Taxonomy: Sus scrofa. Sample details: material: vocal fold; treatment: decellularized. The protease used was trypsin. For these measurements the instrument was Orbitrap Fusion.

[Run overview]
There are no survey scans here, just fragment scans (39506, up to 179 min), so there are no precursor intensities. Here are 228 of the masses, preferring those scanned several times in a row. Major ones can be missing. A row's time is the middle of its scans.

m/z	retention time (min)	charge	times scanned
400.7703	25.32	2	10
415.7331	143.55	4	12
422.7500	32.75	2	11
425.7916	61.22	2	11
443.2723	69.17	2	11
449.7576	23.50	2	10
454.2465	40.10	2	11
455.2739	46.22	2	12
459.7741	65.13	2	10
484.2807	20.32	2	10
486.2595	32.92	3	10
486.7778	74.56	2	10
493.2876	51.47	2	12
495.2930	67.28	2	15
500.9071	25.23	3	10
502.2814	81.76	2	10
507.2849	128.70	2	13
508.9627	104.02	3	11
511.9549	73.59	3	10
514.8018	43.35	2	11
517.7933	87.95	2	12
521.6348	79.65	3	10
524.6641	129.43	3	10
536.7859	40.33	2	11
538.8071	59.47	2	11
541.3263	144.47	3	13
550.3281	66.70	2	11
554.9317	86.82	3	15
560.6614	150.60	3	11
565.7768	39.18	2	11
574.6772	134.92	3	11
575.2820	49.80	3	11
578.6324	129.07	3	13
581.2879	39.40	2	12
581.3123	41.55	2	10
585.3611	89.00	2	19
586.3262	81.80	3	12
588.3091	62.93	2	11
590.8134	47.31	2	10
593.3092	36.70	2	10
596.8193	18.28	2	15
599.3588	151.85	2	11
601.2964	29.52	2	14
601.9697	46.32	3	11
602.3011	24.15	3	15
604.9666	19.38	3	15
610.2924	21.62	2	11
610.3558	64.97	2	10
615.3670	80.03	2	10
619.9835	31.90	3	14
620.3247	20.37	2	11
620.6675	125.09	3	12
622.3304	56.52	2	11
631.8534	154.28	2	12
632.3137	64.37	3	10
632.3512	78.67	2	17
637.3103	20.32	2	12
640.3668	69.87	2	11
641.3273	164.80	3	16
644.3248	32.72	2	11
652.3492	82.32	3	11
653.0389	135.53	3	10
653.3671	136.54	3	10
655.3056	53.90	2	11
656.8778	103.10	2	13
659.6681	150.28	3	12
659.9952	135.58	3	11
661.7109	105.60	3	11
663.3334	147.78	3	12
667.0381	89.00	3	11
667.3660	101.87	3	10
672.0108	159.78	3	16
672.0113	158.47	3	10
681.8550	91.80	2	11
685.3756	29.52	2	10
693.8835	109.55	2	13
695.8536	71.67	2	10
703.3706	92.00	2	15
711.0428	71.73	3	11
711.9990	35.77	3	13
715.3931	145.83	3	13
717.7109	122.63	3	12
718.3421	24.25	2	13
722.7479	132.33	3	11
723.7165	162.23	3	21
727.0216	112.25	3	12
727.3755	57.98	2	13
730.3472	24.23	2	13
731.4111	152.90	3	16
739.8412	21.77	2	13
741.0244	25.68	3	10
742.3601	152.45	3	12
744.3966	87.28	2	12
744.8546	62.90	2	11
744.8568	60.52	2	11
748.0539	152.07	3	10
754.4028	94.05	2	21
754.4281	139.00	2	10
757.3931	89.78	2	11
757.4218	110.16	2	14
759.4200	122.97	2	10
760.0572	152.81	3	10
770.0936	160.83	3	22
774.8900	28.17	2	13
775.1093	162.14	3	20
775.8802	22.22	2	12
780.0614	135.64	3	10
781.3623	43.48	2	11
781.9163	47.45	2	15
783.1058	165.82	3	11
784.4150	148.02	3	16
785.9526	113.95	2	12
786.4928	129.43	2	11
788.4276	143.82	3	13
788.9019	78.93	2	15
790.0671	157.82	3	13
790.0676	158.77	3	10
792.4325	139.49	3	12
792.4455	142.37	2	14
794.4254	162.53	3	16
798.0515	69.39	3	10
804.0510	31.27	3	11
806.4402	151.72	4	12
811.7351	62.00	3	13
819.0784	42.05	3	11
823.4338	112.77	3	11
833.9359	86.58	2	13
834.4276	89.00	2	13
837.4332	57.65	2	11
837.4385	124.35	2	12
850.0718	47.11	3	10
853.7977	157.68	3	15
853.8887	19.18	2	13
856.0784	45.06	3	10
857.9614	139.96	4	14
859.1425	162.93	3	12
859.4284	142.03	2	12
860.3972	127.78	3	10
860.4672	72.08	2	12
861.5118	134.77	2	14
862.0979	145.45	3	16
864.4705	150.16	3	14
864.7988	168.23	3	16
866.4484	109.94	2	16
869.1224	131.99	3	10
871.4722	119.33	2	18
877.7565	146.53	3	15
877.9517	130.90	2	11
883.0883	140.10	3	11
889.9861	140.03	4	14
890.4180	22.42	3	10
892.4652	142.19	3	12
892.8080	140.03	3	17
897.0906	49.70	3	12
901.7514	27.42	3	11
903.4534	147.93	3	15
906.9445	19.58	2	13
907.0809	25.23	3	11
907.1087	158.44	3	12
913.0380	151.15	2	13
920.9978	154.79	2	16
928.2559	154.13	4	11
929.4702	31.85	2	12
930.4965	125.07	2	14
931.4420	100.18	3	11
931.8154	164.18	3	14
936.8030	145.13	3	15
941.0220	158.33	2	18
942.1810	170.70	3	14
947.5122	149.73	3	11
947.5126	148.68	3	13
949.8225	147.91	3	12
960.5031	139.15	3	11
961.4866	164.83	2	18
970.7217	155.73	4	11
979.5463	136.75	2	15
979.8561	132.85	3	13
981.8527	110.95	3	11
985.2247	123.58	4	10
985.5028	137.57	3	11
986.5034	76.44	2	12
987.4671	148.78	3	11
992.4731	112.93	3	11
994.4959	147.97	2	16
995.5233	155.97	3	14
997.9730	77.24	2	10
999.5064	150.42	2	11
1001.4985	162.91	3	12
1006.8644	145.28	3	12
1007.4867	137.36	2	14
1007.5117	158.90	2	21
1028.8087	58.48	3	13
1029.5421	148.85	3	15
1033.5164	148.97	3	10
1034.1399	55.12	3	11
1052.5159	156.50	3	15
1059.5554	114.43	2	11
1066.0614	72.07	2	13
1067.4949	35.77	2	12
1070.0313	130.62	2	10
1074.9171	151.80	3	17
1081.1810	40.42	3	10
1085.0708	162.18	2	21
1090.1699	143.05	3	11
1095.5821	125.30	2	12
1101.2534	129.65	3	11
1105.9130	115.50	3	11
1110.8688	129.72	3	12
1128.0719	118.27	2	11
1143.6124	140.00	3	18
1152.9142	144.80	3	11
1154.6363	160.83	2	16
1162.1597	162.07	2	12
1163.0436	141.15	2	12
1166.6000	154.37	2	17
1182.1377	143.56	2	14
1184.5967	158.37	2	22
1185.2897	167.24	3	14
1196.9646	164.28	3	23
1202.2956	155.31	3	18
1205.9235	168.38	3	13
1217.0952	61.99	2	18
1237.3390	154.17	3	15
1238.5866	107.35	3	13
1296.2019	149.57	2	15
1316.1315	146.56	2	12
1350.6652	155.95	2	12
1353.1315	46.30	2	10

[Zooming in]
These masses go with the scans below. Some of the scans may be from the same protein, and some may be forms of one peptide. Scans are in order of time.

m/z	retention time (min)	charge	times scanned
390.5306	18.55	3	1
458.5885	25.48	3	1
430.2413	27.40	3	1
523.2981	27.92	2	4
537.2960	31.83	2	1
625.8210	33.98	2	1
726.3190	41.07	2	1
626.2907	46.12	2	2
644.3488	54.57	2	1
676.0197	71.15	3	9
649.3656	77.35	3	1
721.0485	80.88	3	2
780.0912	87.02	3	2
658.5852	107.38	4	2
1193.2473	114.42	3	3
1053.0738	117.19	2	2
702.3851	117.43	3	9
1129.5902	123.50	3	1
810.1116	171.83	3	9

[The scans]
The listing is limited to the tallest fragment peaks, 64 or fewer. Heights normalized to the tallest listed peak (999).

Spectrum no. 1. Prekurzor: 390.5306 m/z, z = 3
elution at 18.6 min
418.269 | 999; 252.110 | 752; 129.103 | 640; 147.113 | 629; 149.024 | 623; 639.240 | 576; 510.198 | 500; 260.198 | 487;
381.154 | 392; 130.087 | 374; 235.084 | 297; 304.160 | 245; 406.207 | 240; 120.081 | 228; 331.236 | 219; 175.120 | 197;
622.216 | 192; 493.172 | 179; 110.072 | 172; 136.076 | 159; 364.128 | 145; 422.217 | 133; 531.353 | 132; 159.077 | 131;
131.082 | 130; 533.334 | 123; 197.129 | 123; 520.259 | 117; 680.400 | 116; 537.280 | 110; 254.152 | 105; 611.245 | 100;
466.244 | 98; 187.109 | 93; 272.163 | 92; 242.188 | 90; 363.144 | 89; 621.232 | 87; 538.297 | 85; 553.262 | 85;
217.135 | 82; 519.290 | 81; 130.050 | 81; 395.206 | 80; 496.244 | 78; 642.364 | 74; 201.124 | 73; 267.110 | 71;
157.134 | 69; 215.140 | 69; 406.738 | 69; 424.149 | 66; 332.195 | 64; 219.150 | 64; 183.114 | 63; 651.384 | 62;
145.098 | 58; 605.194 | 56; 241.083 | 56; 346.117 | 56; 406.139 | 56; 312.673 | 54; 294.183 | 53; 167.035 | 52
Assigned peaks: imm. H (110.072), y1-H2O (129.103), y1-NH3 (130.087), int. SA-CO (131.082), y1 (147.113), int. SA (159.077), y4-NH3++ (201.124), b2-NH3 (235.084), y2-H2O (242.188), b2 (252.110), int. ISA-H2O (254.152), y2 (260.198), int. HE (267.110), int. ISA (272.163), y3 (331.236), b3-H2O (363.144), b3-NH3 (364.128), b3 (381.154), y4 (418.269), b4-NH3 (493.172), b4 (510.198), y5 (531.353), a5 (611.245), b5-H2O (621.232), b5-NH3 (622.216), b5 (639.240)
Ranked matches:
1) NHEEEISALK - very high
Protein: Keratin, type I cytoskeletal 19 (KRT15, A0A8D1UZC1) (or a close relative)

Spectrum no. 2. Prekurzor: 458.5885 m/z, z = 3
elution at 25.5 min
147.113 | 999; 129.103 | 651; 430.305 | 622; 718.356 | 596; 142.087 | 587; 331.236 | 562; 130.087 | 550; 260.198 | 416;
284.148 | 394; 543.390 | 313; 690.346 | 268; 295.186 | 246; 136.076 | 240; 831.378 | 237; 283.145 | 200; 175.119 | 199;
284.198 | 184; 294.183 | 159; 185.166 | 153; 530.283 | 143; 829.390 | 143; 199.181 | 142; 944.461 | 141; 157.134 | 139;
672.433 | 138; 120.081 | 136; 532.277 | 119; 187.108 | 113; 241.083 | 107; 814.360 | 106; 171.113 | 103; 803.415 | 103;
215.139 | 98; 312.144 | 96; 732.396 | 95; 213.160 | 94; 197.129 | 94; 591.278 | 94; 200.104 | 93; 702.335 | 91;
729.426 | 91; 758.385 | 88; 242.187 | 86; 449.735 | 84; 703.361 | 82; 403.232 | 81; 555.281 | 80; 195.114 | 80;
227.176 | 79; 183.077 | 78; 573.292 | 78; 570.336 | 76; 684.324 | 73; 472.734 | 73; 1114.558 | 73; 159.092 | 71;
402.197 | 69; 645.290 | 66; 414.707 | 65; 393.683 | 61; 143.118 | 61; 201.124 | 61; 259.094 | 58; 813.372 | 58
Assigned peaks: y1-H2O (129.103), y1-NH3 (130.087), int. VA-CO (143.118), y1 (147.113), int. VA (171.113), int. LV-CO (185.166), int. LV (213.160), int. EE-H2O (241.083), y2-H2O (242.187), int. EE (259.094), y2 (260.198), int. LVA (284.198), y3 (331.236), y4 (430.305), b7++ (472.734), y9++ (530.283), y5 (543.390), b4-H2O (555.281), b4 (573.292), y6 (672.433), b5-H2O (684.324), b5 (702.335), b6-H2O (813.372), b6 (831.378), b7 (944.461)
Ranked matches:
1) K[Carboxymethyl]KEEEELVALK - low
2) KK[Carboxymethyl]EEEELVALK - very low
Protein: Troponin T, fast skeletal muscle (TNNT3, Q75NG9) (or a close relative), if the peptide is right

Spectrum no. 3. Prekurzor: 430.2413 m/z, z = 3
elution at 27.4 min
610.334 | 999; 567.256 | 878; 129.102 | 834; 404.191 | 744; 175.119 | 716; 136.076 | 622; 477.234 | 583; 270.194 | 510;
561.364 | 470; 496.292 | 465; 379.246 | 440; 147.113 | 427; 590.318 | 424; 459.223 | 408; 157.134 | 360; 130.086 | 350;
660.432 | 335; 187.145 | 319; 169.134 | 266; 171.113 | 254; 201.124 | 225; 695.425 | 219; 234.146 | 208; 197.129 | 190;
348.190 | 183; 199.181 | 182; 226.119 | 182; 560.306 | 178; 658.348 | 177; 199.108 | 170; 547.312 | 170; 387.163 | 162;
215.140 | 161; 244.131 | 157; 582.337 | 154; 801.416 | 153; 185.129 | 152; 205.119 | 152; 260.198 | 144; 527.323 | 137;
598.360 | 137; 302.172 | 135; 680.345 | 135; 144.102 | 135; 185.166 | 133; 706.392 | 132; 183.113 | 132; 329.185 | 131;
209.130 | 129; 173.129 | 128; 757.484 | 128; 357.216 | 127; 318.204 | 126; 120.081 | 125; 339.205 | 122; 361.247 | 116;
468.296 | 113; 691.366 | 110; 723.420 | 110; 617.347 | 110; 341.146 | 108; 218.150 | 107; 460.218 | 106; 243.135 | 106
Assigned peaks: y1-H2O (129.102), y1-NH3 (130.086), y1 (147.113), b2-H2O (226.119), y2 (234.146), b2 (244.131), b3-H2O (339.205), y3 (348.190), b3 (357.216), y4-H2O (459.223), y4 (477.234), b5 (527.323), y5 (590.318), b6 (598.360), y6 (691.366), y8-H2O (801.416)
Ranked matches:
1) DKILGATIENSK - very high
Protein: Keratin, type I cytoskeletal 19 (KRT15, A0A8D1UZC1) (or a close relative)

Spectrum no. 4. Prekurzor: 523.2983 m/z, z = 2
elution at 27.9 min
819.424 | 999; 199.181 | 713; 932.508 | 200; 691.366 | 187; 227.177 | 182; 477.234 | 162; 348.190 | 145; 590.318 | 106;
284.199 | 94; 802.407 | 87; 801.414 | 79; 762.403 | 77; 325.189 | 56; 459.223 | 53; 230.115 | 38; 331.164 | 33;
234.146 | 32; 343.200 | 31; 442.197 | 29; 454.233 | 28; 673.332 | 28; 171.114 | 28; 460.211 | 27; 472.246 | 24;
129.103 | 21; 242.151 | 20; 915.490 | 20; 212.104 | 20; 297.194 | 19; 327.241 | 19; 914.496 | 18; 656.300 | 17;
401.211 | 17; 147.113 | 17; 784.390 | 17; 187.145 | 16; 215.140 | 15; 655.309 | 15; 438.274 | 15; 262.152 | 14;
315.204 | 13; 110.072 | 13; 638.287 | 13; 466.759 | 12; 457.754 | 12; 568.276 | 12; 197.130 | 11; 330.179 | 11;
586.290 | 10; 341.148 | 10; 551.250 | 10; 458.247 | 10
Against scan 3, this peptide measures about 243.12 Da lighter. Shared peaks include that scan's y1, y2, y3, y4, y5 and y6. Shifted by that mass: that scan's b5 to 284.199 (b3 here).
Assigned peaks: y1-H2O (129.103), y1 (147.113), int. LG (171.114), int. TI-CO (187.145), int. TI-H2O (197.130), a2 (199.181), int. GAT-H2O (212.104), int. TI (215.140), b2 (227.177), int. GAT (230.115), y2 (234.146), int. LGA (242.151), b3 (284.199), y3-H2O (330.179), y3-NH3 (331.164), int. LGAT (343.200), y3 (348.190), y8-H2O++ (401.211), b5-H2O (438.274), y9-H2O++ (457.754), y9-NH3++ (458.247), y4-H2O (459.223), y9++ (466.759), y4 (477.234), y5 (590.318), y6 (691.366), y7 (762.403), y8-H2O (801.414), y8 (819.424), y9-H2O (914.496), y9-NH3 (915.490), y9 (932.508)
Ranked matches:
1) ILGATIENSK - very high
Protein: Keratin, type I cytoskeletal 19 (KRT15, A0A8D1UZC1) (or a close relative)

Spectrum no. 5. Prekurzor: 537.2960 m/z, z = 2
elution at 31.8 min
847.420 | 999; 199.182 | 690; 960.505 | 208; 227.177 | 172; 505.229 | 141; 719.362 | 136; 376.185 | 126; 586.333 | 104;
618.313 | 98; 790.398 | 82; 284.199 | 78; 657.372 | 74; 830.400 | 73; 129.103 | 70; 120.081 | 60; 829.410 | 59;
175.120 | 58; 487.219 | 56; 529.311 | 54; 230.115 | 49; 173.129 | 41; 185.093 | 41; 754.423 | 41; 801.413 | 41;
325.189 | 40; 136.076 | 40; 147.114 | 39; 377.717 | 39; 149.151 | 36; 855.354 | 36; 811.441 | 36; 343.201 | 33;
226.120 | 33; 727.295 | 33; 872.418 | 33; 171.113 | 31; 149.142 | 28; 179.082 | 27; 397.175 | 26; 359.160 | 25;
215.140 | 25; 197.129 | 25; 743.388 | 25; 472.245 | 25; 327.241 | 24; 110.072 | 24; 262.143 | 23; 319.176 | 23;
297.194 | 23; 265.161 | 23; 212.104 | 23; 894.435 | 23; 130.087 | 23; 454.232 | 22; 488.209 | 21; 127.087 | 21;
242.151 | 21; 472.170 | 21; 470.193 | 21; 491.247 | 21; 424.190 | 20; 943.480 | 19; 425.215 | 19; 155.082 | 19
Against scan 4, this peptide measures about 28.00 Da heavier. Recurring here: that scan's b2, b3 and y1. Shifted by that mass: that scan's y2 to 262.143, y3 to 376.185, y4 to 505.229, y5 to 618.313, y6 to 719.362.
Assigned peaks: y1-H2O (129.103), y1-NH3 (130.087), y1 (147.114), int. LG (171.113), int. TI-H2O (197.129), a2 (199.182), int. GAT-H2O (212.104), int. TI (215.140), b2 (227.177), int. GAT (230.115), int. LGA (242.151), y2 (262.143), b3 (284.199), int. LGAT (343.201), y3-NH3 (359.160), y3 (376.185), y9-NH3++ (472.245), y4-H2O (487.219), y4 (505.229), y5 (618.313), y6 (719.362), y7 (790.398), y8-H2O (829.410), y8-NH3 (830.400), y8 (847.420), y9-NH3 (943.480), y9 (960.505)
Ranked matches:
1) ILGATIENS[Formyl]K - high
Protein: Keratin, type I cytoskeletal 19 (KRT15, A0A8D1UZC1) (or a close relative)

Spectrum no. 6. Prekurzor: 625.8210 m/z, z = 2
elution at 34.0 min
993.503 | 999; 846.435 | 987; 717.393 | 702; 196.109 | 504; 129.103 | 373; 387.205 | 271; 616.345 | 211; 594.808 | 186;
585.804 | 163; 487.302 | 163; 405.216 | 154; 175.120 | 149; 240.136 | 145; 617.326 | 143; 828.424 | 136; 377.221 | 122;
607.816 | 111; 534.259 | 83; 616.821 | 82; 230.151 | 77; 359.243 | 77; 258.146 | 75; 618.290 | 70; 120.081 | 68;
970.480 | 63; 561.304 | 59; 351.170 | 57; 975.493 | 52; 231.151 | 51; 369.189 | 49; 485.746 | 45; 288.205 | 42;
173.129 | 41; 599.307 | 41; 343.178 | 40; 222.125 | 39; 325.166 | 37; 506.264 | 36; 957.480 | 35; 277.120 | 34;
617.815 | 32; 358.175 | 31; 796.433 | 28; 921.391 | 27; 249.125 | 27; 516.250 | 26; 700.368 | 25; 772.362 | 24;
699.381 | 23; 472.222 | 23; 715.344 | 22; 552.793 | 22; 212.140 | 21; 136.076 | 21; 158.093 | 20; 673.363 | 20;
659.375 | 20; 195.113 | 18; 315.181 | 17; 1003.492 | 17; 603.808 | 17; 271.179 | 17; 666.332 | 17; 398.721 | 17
Assigned peaks: imm. F (120.081), y1-NH3 (158.093), y1 (175.120), a2 (230.151), b2-H2O (240.136), int. FE-CO (249.125), b2 (258.146), y2-NH3 (271.179), int. FE (277.120), y2 (288.205), y3 (359.243), a3 (377.221), b3-H2O (387.205), b3 (405.216), y4 (487.302), a4 (506.264), b4-H2O (516.250), b4 (534.259), y9-NH3++ (552.793), y9++ (561.304), y5 (616.345), prec-H2O++ (616.821), y6-H2O (699.381), y6-NH3 (700.368), y6 (717.393), y7-H2O (828.424), y7 (846.435), y8-H2O (975.493), y8 (993.503)
Ranked matches:
1) [Formyl]-TKFETEQALR - high
Protein: Keratin, type I cytoskeletal 19 (KRT15, A0A8D1UZC1) (or a close relative)

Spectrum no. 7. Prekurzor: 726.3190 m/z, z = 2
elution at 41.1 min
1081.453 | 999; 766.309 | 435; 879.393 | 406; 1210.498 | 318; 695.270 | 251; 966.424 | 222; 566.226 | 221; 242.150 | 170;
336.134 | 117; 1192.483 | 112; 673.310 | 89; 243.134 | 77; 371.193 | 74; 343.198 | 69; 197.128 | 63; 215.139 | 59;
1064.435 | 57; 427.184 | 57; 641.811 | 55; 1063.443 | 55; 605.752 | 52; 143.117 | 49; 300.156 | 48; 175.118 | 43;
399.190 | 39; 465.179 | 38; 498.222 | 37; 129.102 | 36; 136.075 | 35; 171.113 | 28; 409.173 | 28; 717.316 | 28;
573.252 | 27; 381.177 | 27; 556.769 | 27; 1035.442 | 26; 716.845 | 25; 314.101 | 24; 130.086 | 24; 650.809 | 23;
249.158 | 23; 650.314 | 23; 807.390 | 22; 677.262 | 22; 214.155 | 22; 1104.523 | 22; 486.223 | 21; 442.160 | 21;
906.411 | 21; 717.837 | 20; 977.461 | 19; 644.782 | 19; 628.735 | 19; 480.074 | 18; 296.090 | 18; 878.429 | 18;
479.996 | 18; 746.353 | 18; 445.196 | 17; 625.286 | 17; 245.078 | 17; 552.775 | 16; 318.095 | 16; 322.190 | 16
Assigned peaks: int. GL-CO (143.117), int. GL (171.113), y1 (175.118), a3 (214.155), int. LE-CO (215.139), b3 (242.150), int. LE (243.134), int. ES[Formyl] (245.078), int. GLE (300.156), y2 (336.134), a4 (343.198), b4 (371.193), int. LES[Formyl]S (445.196), y3 (465.179), b5 (486.223), y4 (566.226), b6 (573.252), y10++ (605.752), y5-H2O (677.262), y5 (695.270), prec-H2O++ (717.316), y6 (766.309), y7 (879.393), y8 (966.424), y9-H2O (1063.443), y9-NH3 (1064.435), y9 (1081.453), y10-H2O (1192.483), y10 (1210.498)
Ranked matches:
1) AGLES[Formyl]SLAETEC[Carboxymethyl]R - high
Protein: a variant or close relative of Keratin, type I cytoskeletal 19 (KRT15, A0A8D1UZC1)

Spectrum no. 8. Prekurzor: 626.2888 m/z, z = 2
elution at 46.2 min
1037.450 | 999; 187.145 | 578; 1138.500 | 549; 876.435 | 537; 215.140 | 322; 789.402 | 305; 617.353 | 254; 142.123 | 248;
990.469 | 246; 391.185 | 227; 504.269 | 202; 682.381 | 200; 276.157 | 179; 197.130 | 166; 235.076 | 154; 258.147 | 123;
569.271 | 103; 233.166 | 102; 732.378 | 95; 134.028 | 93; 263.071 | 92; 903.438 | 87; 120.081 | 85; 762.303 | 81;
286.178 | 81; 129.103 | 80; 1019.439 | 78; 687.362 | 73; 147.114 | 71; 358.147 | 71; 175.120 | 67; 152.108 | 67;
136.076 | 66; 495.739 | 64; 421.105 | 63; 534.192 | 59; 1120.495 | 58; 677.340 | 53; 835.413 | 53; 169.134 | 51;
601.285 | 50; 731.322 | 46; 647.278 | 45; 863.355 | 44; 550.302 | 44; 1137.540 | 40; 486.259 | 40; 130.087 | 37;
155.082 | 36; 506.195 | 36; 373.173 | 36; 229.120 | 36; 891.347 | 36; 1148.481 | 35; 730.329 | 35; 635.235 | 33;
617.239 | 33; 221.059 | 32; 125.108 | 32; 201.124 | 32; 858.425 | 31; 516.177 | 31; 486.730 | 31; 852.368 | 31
Assigned peaks: y1-H2O (129.103), y1-NH3 (130.087), y1 (147.114), a2 (187.145), b2-H2O (197.130), int. DL-CO (201.124), b2 (215.140), int. DL (229.120), int. TC[Carboxymethyl]-CO (235.076), y2-H2O (258.147), int. TC[Carboxymethyl] (263.071), y2 (276.157), b3-H2O (358.147), y3-H2O (373.173), y3 (391.185), int. C[Carboxymethyl]SGD (421.105), y4-H2O (486.259), y4 (504.269), y5 (617.353), b6 (635.235), y6 (732.378), y7 (789.402), y8-H2O (858.425), y8 (876.435), y9-H2O (1019.439), y9 (1037.450), y10-H2O (1120.495), y10 (1138.500)
Ranked matches:
1) ITC[Carboxymethyl]SGDLLDEK - high
Protein: Ig-like domain-containing protein (A0A8D0UM07)

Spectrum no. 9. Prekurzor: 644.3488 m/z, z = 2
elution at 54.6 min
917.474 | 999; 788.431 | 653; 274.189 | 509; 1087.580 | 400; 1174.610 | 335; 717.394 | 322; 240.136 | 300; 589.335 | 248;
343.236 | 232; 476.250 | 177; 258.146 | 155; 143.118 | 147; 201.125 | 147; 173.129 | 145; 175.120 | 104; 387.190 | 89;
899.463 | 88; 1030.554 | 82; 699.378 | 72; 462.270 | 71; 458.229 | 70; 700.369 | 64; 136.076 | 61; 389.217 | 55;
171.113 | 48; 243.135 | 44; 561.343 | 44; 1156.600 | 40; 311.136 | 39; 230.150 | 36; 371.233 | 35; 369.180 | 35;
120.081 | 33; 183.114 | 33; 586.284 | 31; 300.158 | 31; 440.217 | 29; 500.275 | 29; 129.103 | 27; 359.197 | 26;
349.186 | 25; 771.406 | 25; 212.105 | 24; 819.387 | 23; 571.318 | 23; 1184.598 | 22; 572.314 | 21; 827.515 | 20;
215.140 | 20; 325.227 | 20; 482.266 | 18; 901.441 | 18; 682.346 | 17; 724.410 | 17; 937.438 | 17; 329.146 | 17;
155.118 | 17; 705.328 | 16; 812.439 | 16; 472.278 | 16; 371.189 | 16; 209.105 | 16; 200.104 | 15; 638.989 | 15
Assigned peaks: int. GI-CO (143.118), int. GI (171.113), a2 (173.129), y1 (175.120), b2-H2O (183.114), int. AQ (200.104), b2 (201.125), int. IE-CO (215.140), a3 (230.150), b3-H2O (240.136), int. IE (243.135), b3 (258.146), y2 (274.189), int. GIE (300.158), int. EAQ-H2O (311.136), int. EAQ (329.146), a4 (343.236), y6++ (359.197), b4 (371.233), int. SGIE (387.190), y3 (389.217), a5 (472.278), y4 (476.250), b5-H2O (482.266), b5 (500.275), y5 (589.335), b7-NH3 (682.346), b7 (699.378), y6-NH3 (700.369), y6 (717.394), y7-NH3 (771.406), y7 (788.431), y8-H2O (899.463), y8 (917.474), y9 (1030.554), y10 (1087.580), y11-H2O (1156.600), y11 (1174.610)
Ranked matches:
1) ISGIEAQLSDVR - very high
Protein: Keratin, type I cytoskeletal 19 (KRT15, A0A8D1UZC1) (or a close relative)

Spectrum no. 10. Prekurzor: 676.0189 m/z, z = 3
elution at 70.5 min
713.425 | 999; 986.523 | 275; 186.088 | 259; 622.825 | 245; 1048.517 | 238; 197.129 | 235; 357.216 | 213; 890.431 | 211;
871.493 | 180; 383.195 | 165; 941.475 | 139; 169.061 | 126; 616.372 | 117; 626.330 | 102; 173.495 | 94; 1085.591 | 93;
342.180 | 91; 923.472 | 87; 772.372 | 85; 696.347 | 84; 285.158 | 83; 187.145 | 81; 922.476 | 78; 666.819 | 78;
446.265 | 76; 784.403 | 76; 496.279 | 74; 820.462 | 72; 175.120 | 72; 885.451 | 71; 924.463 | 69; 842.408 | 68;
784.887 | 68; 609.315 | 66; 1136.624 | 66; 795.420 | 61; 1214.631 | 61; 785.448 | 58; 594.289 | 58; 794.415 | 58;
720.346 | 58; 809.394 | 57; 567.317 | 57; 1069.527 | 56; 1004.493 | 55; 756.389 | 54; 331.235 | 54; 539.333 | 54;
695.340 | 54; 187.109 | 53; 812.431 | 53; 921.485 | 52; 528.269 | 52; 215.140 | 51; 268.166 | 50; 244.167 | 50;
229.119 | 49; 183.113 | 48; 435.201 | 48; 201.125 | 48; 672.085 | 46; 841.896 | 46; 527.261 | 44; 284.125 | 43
Assigned peaks: b2-NH3 (169.061), b2 (186.088), int. VS (187.109), y2-NH3 (201.125), int. VE (229.119), int. PGI (268.166), b3 (285.158), y3 (331.235), b4 (342.180), y7++ (357.216), int. PGID (383.195), y4 (446.265), int. PGIDL (496.279), b6 (527.261), int. PGIDLA (567.317), y6 (616.372), b7 (626.330), y7 (713.425), b9-H2O (794.415), b9 (812.431), y9 (871.493), b10-H2O (923.472), b10 (941.475), y10 (986.523), y11 (1085.591), y12 (1214.631)
Ranked matches:
1) GQVGGQVSVEVDSAPGIDLAK - very high
Protein: Keratin, type I cytoskeletal 19 (KRT15, A0A8D1UZC1) (or a close relative)

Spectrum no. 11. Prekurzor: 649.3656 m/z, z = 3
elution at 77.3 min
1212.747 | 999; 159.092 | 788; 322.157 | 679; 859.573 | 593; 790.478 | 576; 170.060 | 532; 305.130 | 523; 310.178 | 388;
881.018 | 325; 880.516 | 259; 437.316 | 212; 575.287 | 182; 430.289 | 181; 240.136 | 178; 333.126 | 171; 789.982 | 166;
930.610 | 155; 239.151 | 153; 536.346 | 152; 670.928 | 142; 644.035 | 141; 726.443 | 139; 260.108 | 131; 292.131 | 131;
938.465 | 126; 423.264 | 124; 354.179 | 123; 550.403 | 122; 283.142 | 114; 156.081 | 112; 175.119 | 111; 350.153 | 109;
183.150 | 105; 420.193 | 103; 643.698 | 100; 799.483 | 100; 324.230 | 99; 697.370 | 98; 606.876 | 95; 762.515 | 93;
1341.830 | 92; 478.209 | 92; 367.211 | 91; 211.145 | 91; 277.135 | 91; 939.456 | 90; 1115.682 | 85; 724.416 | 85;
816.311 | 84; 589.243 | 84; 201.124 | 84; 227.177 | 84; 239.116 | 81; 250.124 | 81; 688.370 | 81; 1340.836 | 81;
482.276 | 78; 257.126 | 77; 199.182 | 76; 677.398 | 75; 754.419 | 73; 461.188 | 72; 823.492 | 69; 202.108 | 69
Assigned peaks: imm. W (159.092), int. PL-CO (183.150), int. LL-CO (199.182), int. PL (211.145), int. LL (227.177), int. QQ (257.126), int. PGQ (283.142), int. YQ (292.131), y2 (310.178), a2 (322.157), int. PLL (324.230), b2 (350.153), int. PGQA (354.179), int. YQQ (420.193), y3 (423.264), y7++ (430.289), int. PLLL (437.316), b3-NH3 (461.188), b3 (478.209), int. QQKP (482.276), y4 (536.346), int. PLLLI (550.403), b4-NH3 (589.243), y11++ (606.876), prec-NH3+++ (643.698), prec-NH3+++ isotope (644.035), y12++ (670.928), b12-NH3++ (697.370), y13-NH3++ (726.443), y6 (762.515), y14-NH3++ (790.478), y7 (859.573), y15++ (880.516), y15++ isotope (881.018), y8 (930.610), y10 (1115.682), y11 (1212.747), y12 (1340.836), y12 isotope (1341.830)
Ranked matches:
1) WYQQKPGQAPLLLIYK - very high
Protein: Ig-like domain-containing protein (A0A8D0UM07)

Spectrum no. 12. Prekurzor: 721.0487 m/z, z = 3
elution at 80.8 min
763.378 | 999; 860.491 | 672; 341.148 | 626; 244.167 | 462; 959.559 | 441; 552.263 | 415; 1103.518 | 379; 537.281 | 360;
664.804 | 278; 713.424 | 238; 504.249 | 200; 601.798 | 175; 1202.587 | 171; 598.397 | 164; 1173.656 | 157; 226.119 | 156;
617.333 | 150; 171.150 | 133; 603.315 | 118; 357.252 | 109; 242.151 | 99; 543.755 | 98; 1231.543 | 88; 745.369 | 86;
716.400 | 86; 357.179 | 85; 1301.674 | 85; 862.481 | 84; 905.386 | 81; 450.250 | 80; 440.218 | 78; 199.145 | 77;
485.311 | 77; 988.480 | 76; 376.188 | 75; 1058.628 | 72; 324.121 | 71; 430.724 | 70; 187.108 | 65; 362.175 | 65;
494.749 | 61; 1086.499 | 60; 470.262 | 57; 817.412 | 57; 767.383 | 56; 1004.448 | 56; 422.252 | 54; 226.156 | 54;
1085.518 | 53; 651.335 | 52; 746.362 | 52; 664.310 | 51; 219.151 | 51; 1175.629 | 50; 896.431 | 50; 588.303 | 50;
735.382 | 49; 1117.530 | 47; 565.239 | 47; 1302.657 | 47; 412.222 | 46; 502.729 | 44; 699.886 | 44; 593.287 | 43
Assigned peaks: a2 (171.150), b2 (199.145), int. PQ (226.119), y2-H2O (226.156), int. IQ (242.151), y2 (244.167), int. PQD (341.148), int. DIQ (357.179), y3 (357.252), int. VFD (362.175), int. FDI (376.188), a4 (422.252), b8++ (430.724), int. PQDV (440.218), b4 (450.250), int. DIQI (470.262), y4 (485.311), b9++ (494.749), int. FDIQ (504.249), b5 (537.281), b10-NH3++ (543.755), b10++ (552.263), b11-NH3++ (593.287), y5 (598.397), b11++ (601.798), b12++ (651.335), y12++ (699.886), y6 (713.424), a7 (735.382), b7-H2O (745.369), b7 (763.378), y7 (860.491), y8 (959.559), y9 (1058.628), b10-NH3 (1086.499), b10 (1103.518), y10 (1173.656), b11 (1202.587)
Ranked matches:
1) VVNHSPEPQDVVFDIQIPK - very high
Protein: Inter-alpha-trypsin inhibitor heavy chain H2 (ITIH2, O02668)

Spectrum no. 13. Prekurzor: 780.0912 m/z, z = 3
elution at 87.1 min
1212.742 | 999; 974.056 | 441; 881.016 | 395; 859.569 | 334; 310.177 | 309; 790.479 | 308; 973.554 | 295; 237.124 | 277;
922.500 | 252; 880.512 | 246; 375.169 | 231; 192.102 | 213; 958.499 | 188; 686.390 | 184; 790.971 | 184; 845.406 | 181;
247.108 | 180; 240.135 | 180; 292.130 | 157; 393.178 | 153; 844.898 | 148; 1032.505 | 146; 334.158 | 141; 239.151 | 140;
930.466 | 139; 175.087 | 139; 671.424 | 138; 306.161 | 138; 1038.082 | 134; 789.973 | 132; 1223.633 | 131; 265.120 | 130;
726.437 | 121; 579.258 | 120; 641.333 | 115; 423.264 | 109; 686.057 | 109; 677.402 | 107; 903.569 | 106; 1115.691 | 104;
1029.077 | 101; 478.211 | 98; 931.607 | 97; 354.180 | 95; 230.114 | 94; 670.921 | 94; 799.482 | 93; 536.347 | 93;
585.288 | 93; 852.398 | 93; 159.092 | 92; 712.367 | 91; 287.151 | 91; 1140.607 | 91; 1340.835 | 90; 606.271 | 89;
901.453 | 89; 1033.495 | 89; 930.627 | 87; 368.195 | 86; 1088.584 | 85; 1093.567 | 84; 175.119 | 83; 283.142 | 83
Relative to scan 11, the neutral mass is about 392.18 Da heavier. Shared peaks include scan 11's y3, y4, y7, y10, y11, y12, y12++ and y15++.
Assigned peaks: imm. W (159.092), int. TQ (230.114), a2 (237.124), b2-H2O (247.108), b2 (265.120), int. PGQ (283.142), int. YQ (292.130), y2 (310.177), int. PGQA (354.180), b3-H2O (375.169), b3 (393.178), y3 (423.264), int. QWY (478.211), y4 (536.347), b4 (579.258), int. QWYQ (606.271), y12++ (670.921), y12++ isotope (671.424), y13-NH3++ (726.437), y7 (859.569), y15++ (880.512), y15++ isotope (881.016), y16++ (973.554), y16++ isotope (974.056), y17-NH3++ (1029.077), y10 (1115.691), y11 (1212.742), y12 (1340.835)
Ranked matches:
1) YTQWYQQKPGQAPLLLIYK - very high
Protein: Ig-like domain-containing protein (A0A8D0UM07)

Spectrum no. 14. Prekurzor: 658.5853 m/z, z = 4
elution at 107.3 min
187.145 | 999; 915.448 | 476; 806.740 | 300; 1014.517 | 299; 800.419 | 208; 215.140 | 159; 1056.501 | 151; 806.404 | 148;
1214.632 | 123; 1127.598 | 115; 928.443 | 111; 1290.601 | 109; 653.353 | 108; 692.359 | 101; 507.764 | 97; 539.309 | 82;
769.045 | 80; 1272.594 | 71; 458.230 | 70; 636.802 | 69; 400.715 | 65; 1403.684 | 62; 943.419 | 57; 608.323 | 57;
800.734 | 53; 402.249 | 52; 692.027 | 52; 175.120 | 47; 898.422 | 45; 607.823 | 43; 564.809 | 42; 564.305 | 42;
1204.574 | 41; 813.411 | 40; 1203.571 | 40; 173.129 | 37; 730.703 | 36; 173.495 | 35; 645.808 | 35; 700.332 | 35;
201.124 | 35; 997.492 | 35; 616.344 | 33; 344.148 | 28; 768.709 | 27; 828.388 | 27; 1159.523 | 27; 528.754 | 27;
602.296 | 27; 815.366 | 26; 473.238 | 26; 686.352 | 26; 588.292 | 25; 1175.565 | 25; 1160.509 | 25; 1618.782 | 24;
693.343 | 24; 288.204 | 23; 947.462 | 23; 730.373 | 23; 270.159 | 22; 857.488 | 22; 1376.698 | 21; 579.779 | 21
Assigned peaks: int. SL-CO (173.129), y1 (175.120), a2 (187.145), int. SL (201.124), b2 (215.140), y4++ (270.159), y2 (288.204), int. LDD (344.148), y6++ (400.715), y3 (402.249), y7++ (458.230), y8++ (507.764), y4 (539.309), y9++ (564.305), y9++ isotope (564.809), y15+++ (602.296), y10++ (607.823), y10++ isotope (608.323), y5 (653.353), y17+++ (692.027), y17+++ isotope (692.359), y18+++ (730.373), y18+++ isotope (730.703), y19+++ (768.709), y6 (800.419), y20+++ (806.404), y20+++ isotope (806.740), y7-NH3 (898.422), y7 (915.448), y8-NH3 (997.492), y8 (1014.517), y9 (1127.598), y10 (1214.632)
Ranked matches:
1) TILDDLRAEDQFSLVDFNHNIR - very high
Protein: Inter-alpha-trypsin inhibitor heavy chain H2 (ITIH2, O02668)

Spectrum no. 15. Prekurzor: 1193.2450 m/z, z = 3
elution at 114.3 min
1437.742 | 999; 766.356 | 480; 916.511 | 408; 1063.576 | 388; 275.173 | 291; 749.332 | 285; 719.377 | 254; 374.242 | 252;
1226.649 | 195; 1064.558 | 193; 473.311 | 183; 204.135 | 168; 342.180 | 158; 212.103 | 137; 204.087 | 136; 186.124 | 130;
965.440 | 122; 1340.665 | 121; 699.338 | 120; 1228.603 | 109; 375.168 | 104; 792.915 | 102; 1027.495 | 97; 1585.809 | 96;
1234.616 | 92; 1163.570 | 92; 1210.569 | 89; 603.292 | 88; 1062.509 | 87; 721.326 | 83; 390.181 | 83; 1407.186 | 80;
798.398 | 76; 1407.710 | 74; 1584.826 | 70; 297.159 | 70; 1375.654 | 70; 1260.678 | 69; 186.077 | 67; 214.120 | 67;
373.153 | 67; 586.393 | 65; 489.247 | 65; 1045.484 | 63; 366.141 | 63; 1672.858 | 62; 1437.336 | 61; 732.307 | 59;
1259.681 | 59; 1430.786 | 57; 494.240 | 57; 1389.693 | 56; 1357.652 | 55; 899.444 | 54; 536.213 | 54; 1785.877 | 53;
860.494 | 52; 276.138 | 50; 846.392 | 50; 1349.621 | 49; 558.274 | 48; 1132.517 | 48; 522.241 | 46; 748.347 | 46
Assigned peaks: a2 (186.124), y2 (204.135), int. PN (212.103), b2 (214.120), y3 (275.173), int. QF (276.138), int. PQA (297.159), b3 (342.180), y4 (374.242), int. NYP (375.168), int. QFN (390.181), y5 (473.311), b4 (489.247), int. FNYP (522.241), y6 (586.393), b5 (603.292), y14++ (719.377), b6-H2O (748.347), b6-NH3 (749.332), b6 (766.356), y15++ (792.915), b7-NH3 (846.392), y10 (916.511), b9-NH3 (1045.484), b9 (1062.509), y11 (1063.576), b10-NH3 (1132.517), y12 (1226.649), y14 (1437.742), y15 (1584.826), y17 (1785.877)
Ranked matches:
1) NVQFNYPQASVTDVTQNSFPNYFGGSEIVVAGK - very high
Protein: Inter-alpha-trypsin inhibitor heavy chain H2 (ITIH2, O02668)

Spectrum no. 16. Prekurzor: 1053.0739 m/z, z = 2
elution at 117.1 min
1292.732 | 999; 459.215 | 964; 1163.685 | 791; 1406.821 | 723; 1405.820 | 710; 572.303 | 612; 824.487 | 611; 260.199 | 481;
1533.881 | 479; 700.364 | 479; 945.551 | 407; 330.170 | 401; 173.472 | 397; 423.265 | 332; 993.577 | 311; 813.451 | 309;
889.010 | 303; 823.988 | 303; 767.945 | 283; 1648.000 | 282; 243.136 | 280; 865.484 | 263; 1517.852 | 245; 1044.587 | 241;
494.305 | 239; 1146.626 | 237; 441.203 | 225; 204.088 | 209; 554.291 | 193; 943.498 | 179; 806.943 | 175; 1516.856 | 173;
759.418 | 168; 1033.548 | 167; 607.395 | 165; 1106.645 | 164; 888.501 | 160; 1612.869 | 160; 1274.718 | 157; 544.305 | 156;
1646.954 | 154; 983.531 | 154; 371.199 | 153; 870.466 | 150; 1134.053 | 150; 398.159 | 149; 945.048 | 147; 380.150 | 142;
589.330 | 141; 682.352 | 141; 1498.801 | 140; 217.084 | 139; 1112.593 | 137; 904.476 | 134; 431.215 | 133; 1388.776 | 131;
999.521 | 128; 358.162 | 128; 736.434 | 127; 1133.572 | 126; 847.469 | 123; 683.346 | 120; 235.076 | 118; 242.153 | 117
Assigned peaks: b2 (217.084), int. LQ (242.153), int. LE (243.136), y2 (260.199), b3 (330.170), int. ELQ (371.199), y3 (423.265), b4-H2O (441.203), b4 (459.215), y4 (494.305), a5 (544.305), b5-H2O (554.291), b5 (572.303), y5 (607.395), b6-H2O (682.352), b6-NH3 (683.346), b6 (700.364), y6 (736.434), b7 (813.451), y14++ (823.988), y7-H2O (847.469), y7 (865.484), y15++ (888.501), y15++ isotope (889.010), y16++ (945.048), y8 (993.577), b9 (999.521), prec-NH3++ (1044.587), y9 (1106.645), b10 (1112.593), y10 (1163.685), y11-H2O (1274.718), y11 (1292.732), y12-NH3 (1388.776), y12 (1405.820), y12 isotope (1406.821), b13 (1498.801), y13-NH3 (1516.856), y13-NH3 isotope (1517.852), y13 (1533.881), y14 (1646.954)
Ranked matches:
1) TDLELQIEGLKEELAYLK - very high
Protein: Keratin, type I cytoskeletal 19 (KRT15, A0A8D1UZC1) (or a close relative)

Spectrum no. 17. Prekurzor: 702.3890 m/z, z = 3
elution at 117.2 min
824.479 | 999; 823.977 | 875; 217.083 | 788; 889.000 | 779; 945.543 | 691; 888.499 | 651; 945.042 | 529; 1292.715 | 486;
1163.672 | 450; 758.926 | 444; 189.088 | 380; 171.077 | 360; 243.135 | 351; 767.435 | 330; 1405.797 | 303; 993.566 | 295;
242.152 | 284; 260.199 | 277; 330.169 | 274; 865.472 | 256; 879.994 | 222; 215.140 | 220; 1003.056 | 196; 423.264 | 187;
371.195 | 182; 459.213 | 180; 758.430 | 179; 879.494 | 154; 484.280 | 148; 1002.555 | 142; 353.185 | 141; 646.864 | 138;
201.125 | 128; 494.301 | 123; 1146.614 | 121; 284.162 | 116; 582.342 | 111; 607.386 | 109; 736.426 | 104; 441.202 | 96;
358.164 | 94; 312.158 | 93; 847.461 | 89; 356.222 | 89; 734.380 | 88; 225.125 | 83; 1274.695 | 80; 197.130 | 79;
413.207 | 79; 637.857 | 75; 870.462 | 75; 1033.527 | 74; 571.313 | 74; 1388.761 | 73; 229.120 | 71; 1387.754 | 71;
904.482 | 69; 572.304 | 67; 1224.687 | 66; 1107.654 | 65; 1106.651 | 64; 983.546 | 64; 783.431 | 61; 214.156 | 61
The same neutral mass as scan 16, at another charge and at about the same time. Recurring here: that scan's y8, y9, y10, y11, y12, y14++, y15++ and y16++.
Assigned peaks: a2 (189.088), int. DL-CO (201.125), int. LQ-CO (214.156), int. LE-CO (215.140), b2 (217.083), int. LE-H2O (225.125), int. DL (229.120), int. LQ (242.152), int. LE (243.135), y2 (260.199), b3-H2O (312.158), b3 (330.169), int. ELQ-H2O (353.185), int. LEL (356.222), int. DLE (358.164), int. ELQ (371.195), y3 (423.264), b4-H2O (441.202), b4 (459.213), int. LELQ (484.280), y4 (494.301), y10++ (582.342), y5 (607.386), y11-H2O++ (637.857), y11++ (646.864), y6 (736.426), y13-H2O++ (758.430), y13-NH3++ (758.926), y13++ (767.435), y14++ (823.977), y14++ isotope (824.479), y7-H2O (847.461), y7 (865.472), y15-H2O++ (879.494), y15-NH3++ (879.994), y15++ (888.499), y15++ isotope (889.000), y16++ (945.042), y16++ isotope (945.543), y8 (993.566), y17++ (1002.555), y17++ isotope (1003.056), y9 (1106.651), y9 isotope (1107.654), y10 (1163.672), y11 (1292.715), y12 (1405.797)
Ranked matches:
1) TDLELQIEGLKEELAYLK - high
Protein: Keratin, type I cytoskeletal 19 (KRT15, A0A8D1UZC1) (or a close relative)

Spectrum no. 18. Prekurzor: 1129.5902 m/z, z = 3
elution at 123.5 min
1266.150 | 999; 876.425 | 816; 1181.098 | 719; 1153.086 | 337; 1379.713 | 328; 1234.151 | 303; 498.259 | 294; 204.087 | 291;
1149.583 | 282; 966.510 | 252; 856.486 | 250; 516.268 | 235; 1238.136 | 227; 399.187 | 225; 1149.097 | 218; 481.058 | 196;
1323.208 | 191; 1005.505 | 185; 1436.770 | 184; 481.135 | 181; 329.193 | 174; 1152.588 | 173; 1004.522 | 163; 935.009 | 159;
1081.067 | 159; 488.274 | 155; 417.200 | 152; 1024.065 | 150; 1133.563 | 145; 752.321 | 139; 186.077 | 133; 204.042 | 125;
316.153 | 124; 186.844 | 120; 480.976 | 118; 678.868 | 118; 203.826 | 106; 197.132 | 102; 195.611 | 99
Assigned peaks: int. TDV (316.153), y3 (329.193), b4-H2O (399.187), b4 (417.200), a5 (488.274), b5-H2O (498.259), b5 (516.268), b8 (856.486), y8 (876.425), y18++ (966.510), y9 (1004.522), y23-CH4SO++ (1149.097), y22++ (1152.588), y22++ isotope (1153.086), y23++ (1181.098), y25-CH4SO++ (1234.151), y25++ (1266.150), y27++ (1379.713)
Ranked matches:
1) SITDVINIGIGGSDLGPLM[Oxidation]VTEALKPYSAEGPR - high
Protein: Glucose-6-phosphate isomerase (GPI, P08059)

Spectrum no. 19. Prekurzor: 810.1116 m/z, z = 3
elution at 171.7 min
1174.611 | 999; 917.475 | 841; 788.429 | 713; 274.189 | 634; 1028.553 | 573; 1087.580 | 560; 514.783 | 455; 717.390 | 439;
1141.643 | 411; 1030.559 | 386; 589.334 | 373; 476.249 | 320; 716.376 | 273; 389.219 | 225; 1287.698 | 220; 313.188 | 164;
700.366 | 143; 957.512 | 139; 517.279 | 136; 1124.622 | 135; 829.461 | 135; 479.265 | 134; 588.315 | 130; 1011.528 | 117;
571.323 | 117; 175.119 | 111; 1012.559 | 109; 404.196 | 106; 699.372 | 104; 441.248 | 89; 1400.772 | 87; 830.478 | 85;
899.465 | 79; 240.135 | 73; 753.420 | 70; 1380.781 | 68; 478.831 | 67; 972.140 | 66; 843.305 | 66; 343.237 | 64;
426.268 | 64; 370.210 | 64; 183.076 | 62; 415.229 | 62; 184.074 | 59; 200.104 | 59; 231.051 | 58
Relative to scan 9, the neutral mass is about 1140.63 Da heavier. The peaks in common include scan 9's y4, y5, y6, y7, y8, y9, y10 and y11.
Assigned peaks: y1 (175.119), int. AQ (200.104), y2 (274.189), int. AQL (313.188), int. QIQ (370.210), y3 (389.219), b4 (404.196), int. QLAQ (441.248), y4 (476.249), b5 (517.279), y5-H2O (571.323), b6 (588.315), y5 (589.334), y6-NH3 (700.366), b7 (716.376), y6 (717.390), y7 (788.429), b8 (829.461), y8-H2O (899.465), y8 (917.475), b9 (957.512), b10-NH3 (1011.528), b10 (1028.553), y9 (1030.559), y10 (1087.580), b11-NH3 (1124.622), b11 (1141.643), y11 (1174.611), y12 (1287.698), b14-H2O (1380.781), y13 (1400.772)
Ranked matches:
1) FGAQLAQIQALISGIEAQLSDVR - very high
Protein: Keratin, type I cytoskeletal 19 (KRT15, A0A8D1UZC1) (or a close relative)

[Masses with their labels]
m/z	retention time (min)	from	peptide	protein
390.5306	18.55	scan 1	NHEEEISALK	KRT15 (or a close relative)
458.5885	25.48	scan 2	K[Carboxymethyl]KEEEELVALK (uncertain)	TNNT3 (or a close relative), if the peptide is right
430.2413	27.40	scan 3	DKILGATIENSK	KRT15 (or a close relative)
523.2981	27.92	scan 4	ILGATIENSK	KRT15 (or a close relative)
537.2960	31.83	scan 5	ILGATIENS[Formyl]K	KRT15 (or a close relative)
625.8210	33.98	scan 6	[Formyl]-TKFETEQALR	KRT15 (or a close relative)
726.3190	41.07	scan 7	AGLES[Formyl]SLAETEC[Carboxymethyl]R	a variant or close relative of KRT15
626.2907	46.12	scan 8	ITC[Carboxymethyl]SGDLLDEK	Ig-like domain-containing protein (A0A8D0UM07)
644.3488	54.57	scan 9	ISGIEAQLSDVR	KRT15 (or a close relative)
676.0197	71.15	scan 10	GQVGGQVSVEVDSAPGIDLAK	KRT15 (or a close relative)
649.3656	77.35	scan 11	WYQQKPGQAPLLLIYK	Ig-like domain-containing protein (A0A8D0UM07)
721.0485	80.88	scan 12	VVNHSPEPQDVVFDIQIPK	ITIH2
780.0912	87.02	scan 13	YTQWYQQKPGQAPLLLIYK	Ig-like domain-containing protein (A0A8D0UM07)
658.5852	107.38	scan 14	TILDDLRAEDQFSLVDFNHNIR	ITIH2
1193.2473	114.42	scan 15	NVQFNYPQASVTDVTQNSFPNYFGGSEIVVAGK	ITIH2
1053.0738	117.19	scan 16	TDLELQIEGLKEELAYLK	KRT15 (or a close relative)
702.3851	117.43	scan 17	TDLELQIEGLKEELAYLK	KRT15 (or a close relative)
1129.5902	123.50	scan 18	SITDVINIGIGGSDLGPLM[Oxidation]VTEALKPYSAEGPR	GPI
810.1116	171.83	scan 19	FGAQLAQIQALISGIEAQLSDVR	KRT15 (or a close relative)

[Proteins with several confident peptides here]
- Scans 1, 3, 4, 5, 6, 7, 9, 10, 16, 17 and 19: 9 peptides of Keratin, type I cytoskeletal 19 (KRT15, A0A8D1UZC1) or of its close relatives.
- Scans 8, 11 and 13: 3 peptides of Ig-like domain-containing protein (A0A8D0UM07). These scans cover residues 39-68 of its 180 residues.
- Scans 12, 14 and 15: 3 peptides of Inter-alpha-trypsin inhibitor heavy chain H2 (ITIH2, O02668). These scans cover residues 83-101, 324-345 and 489-521 of its 935 residues.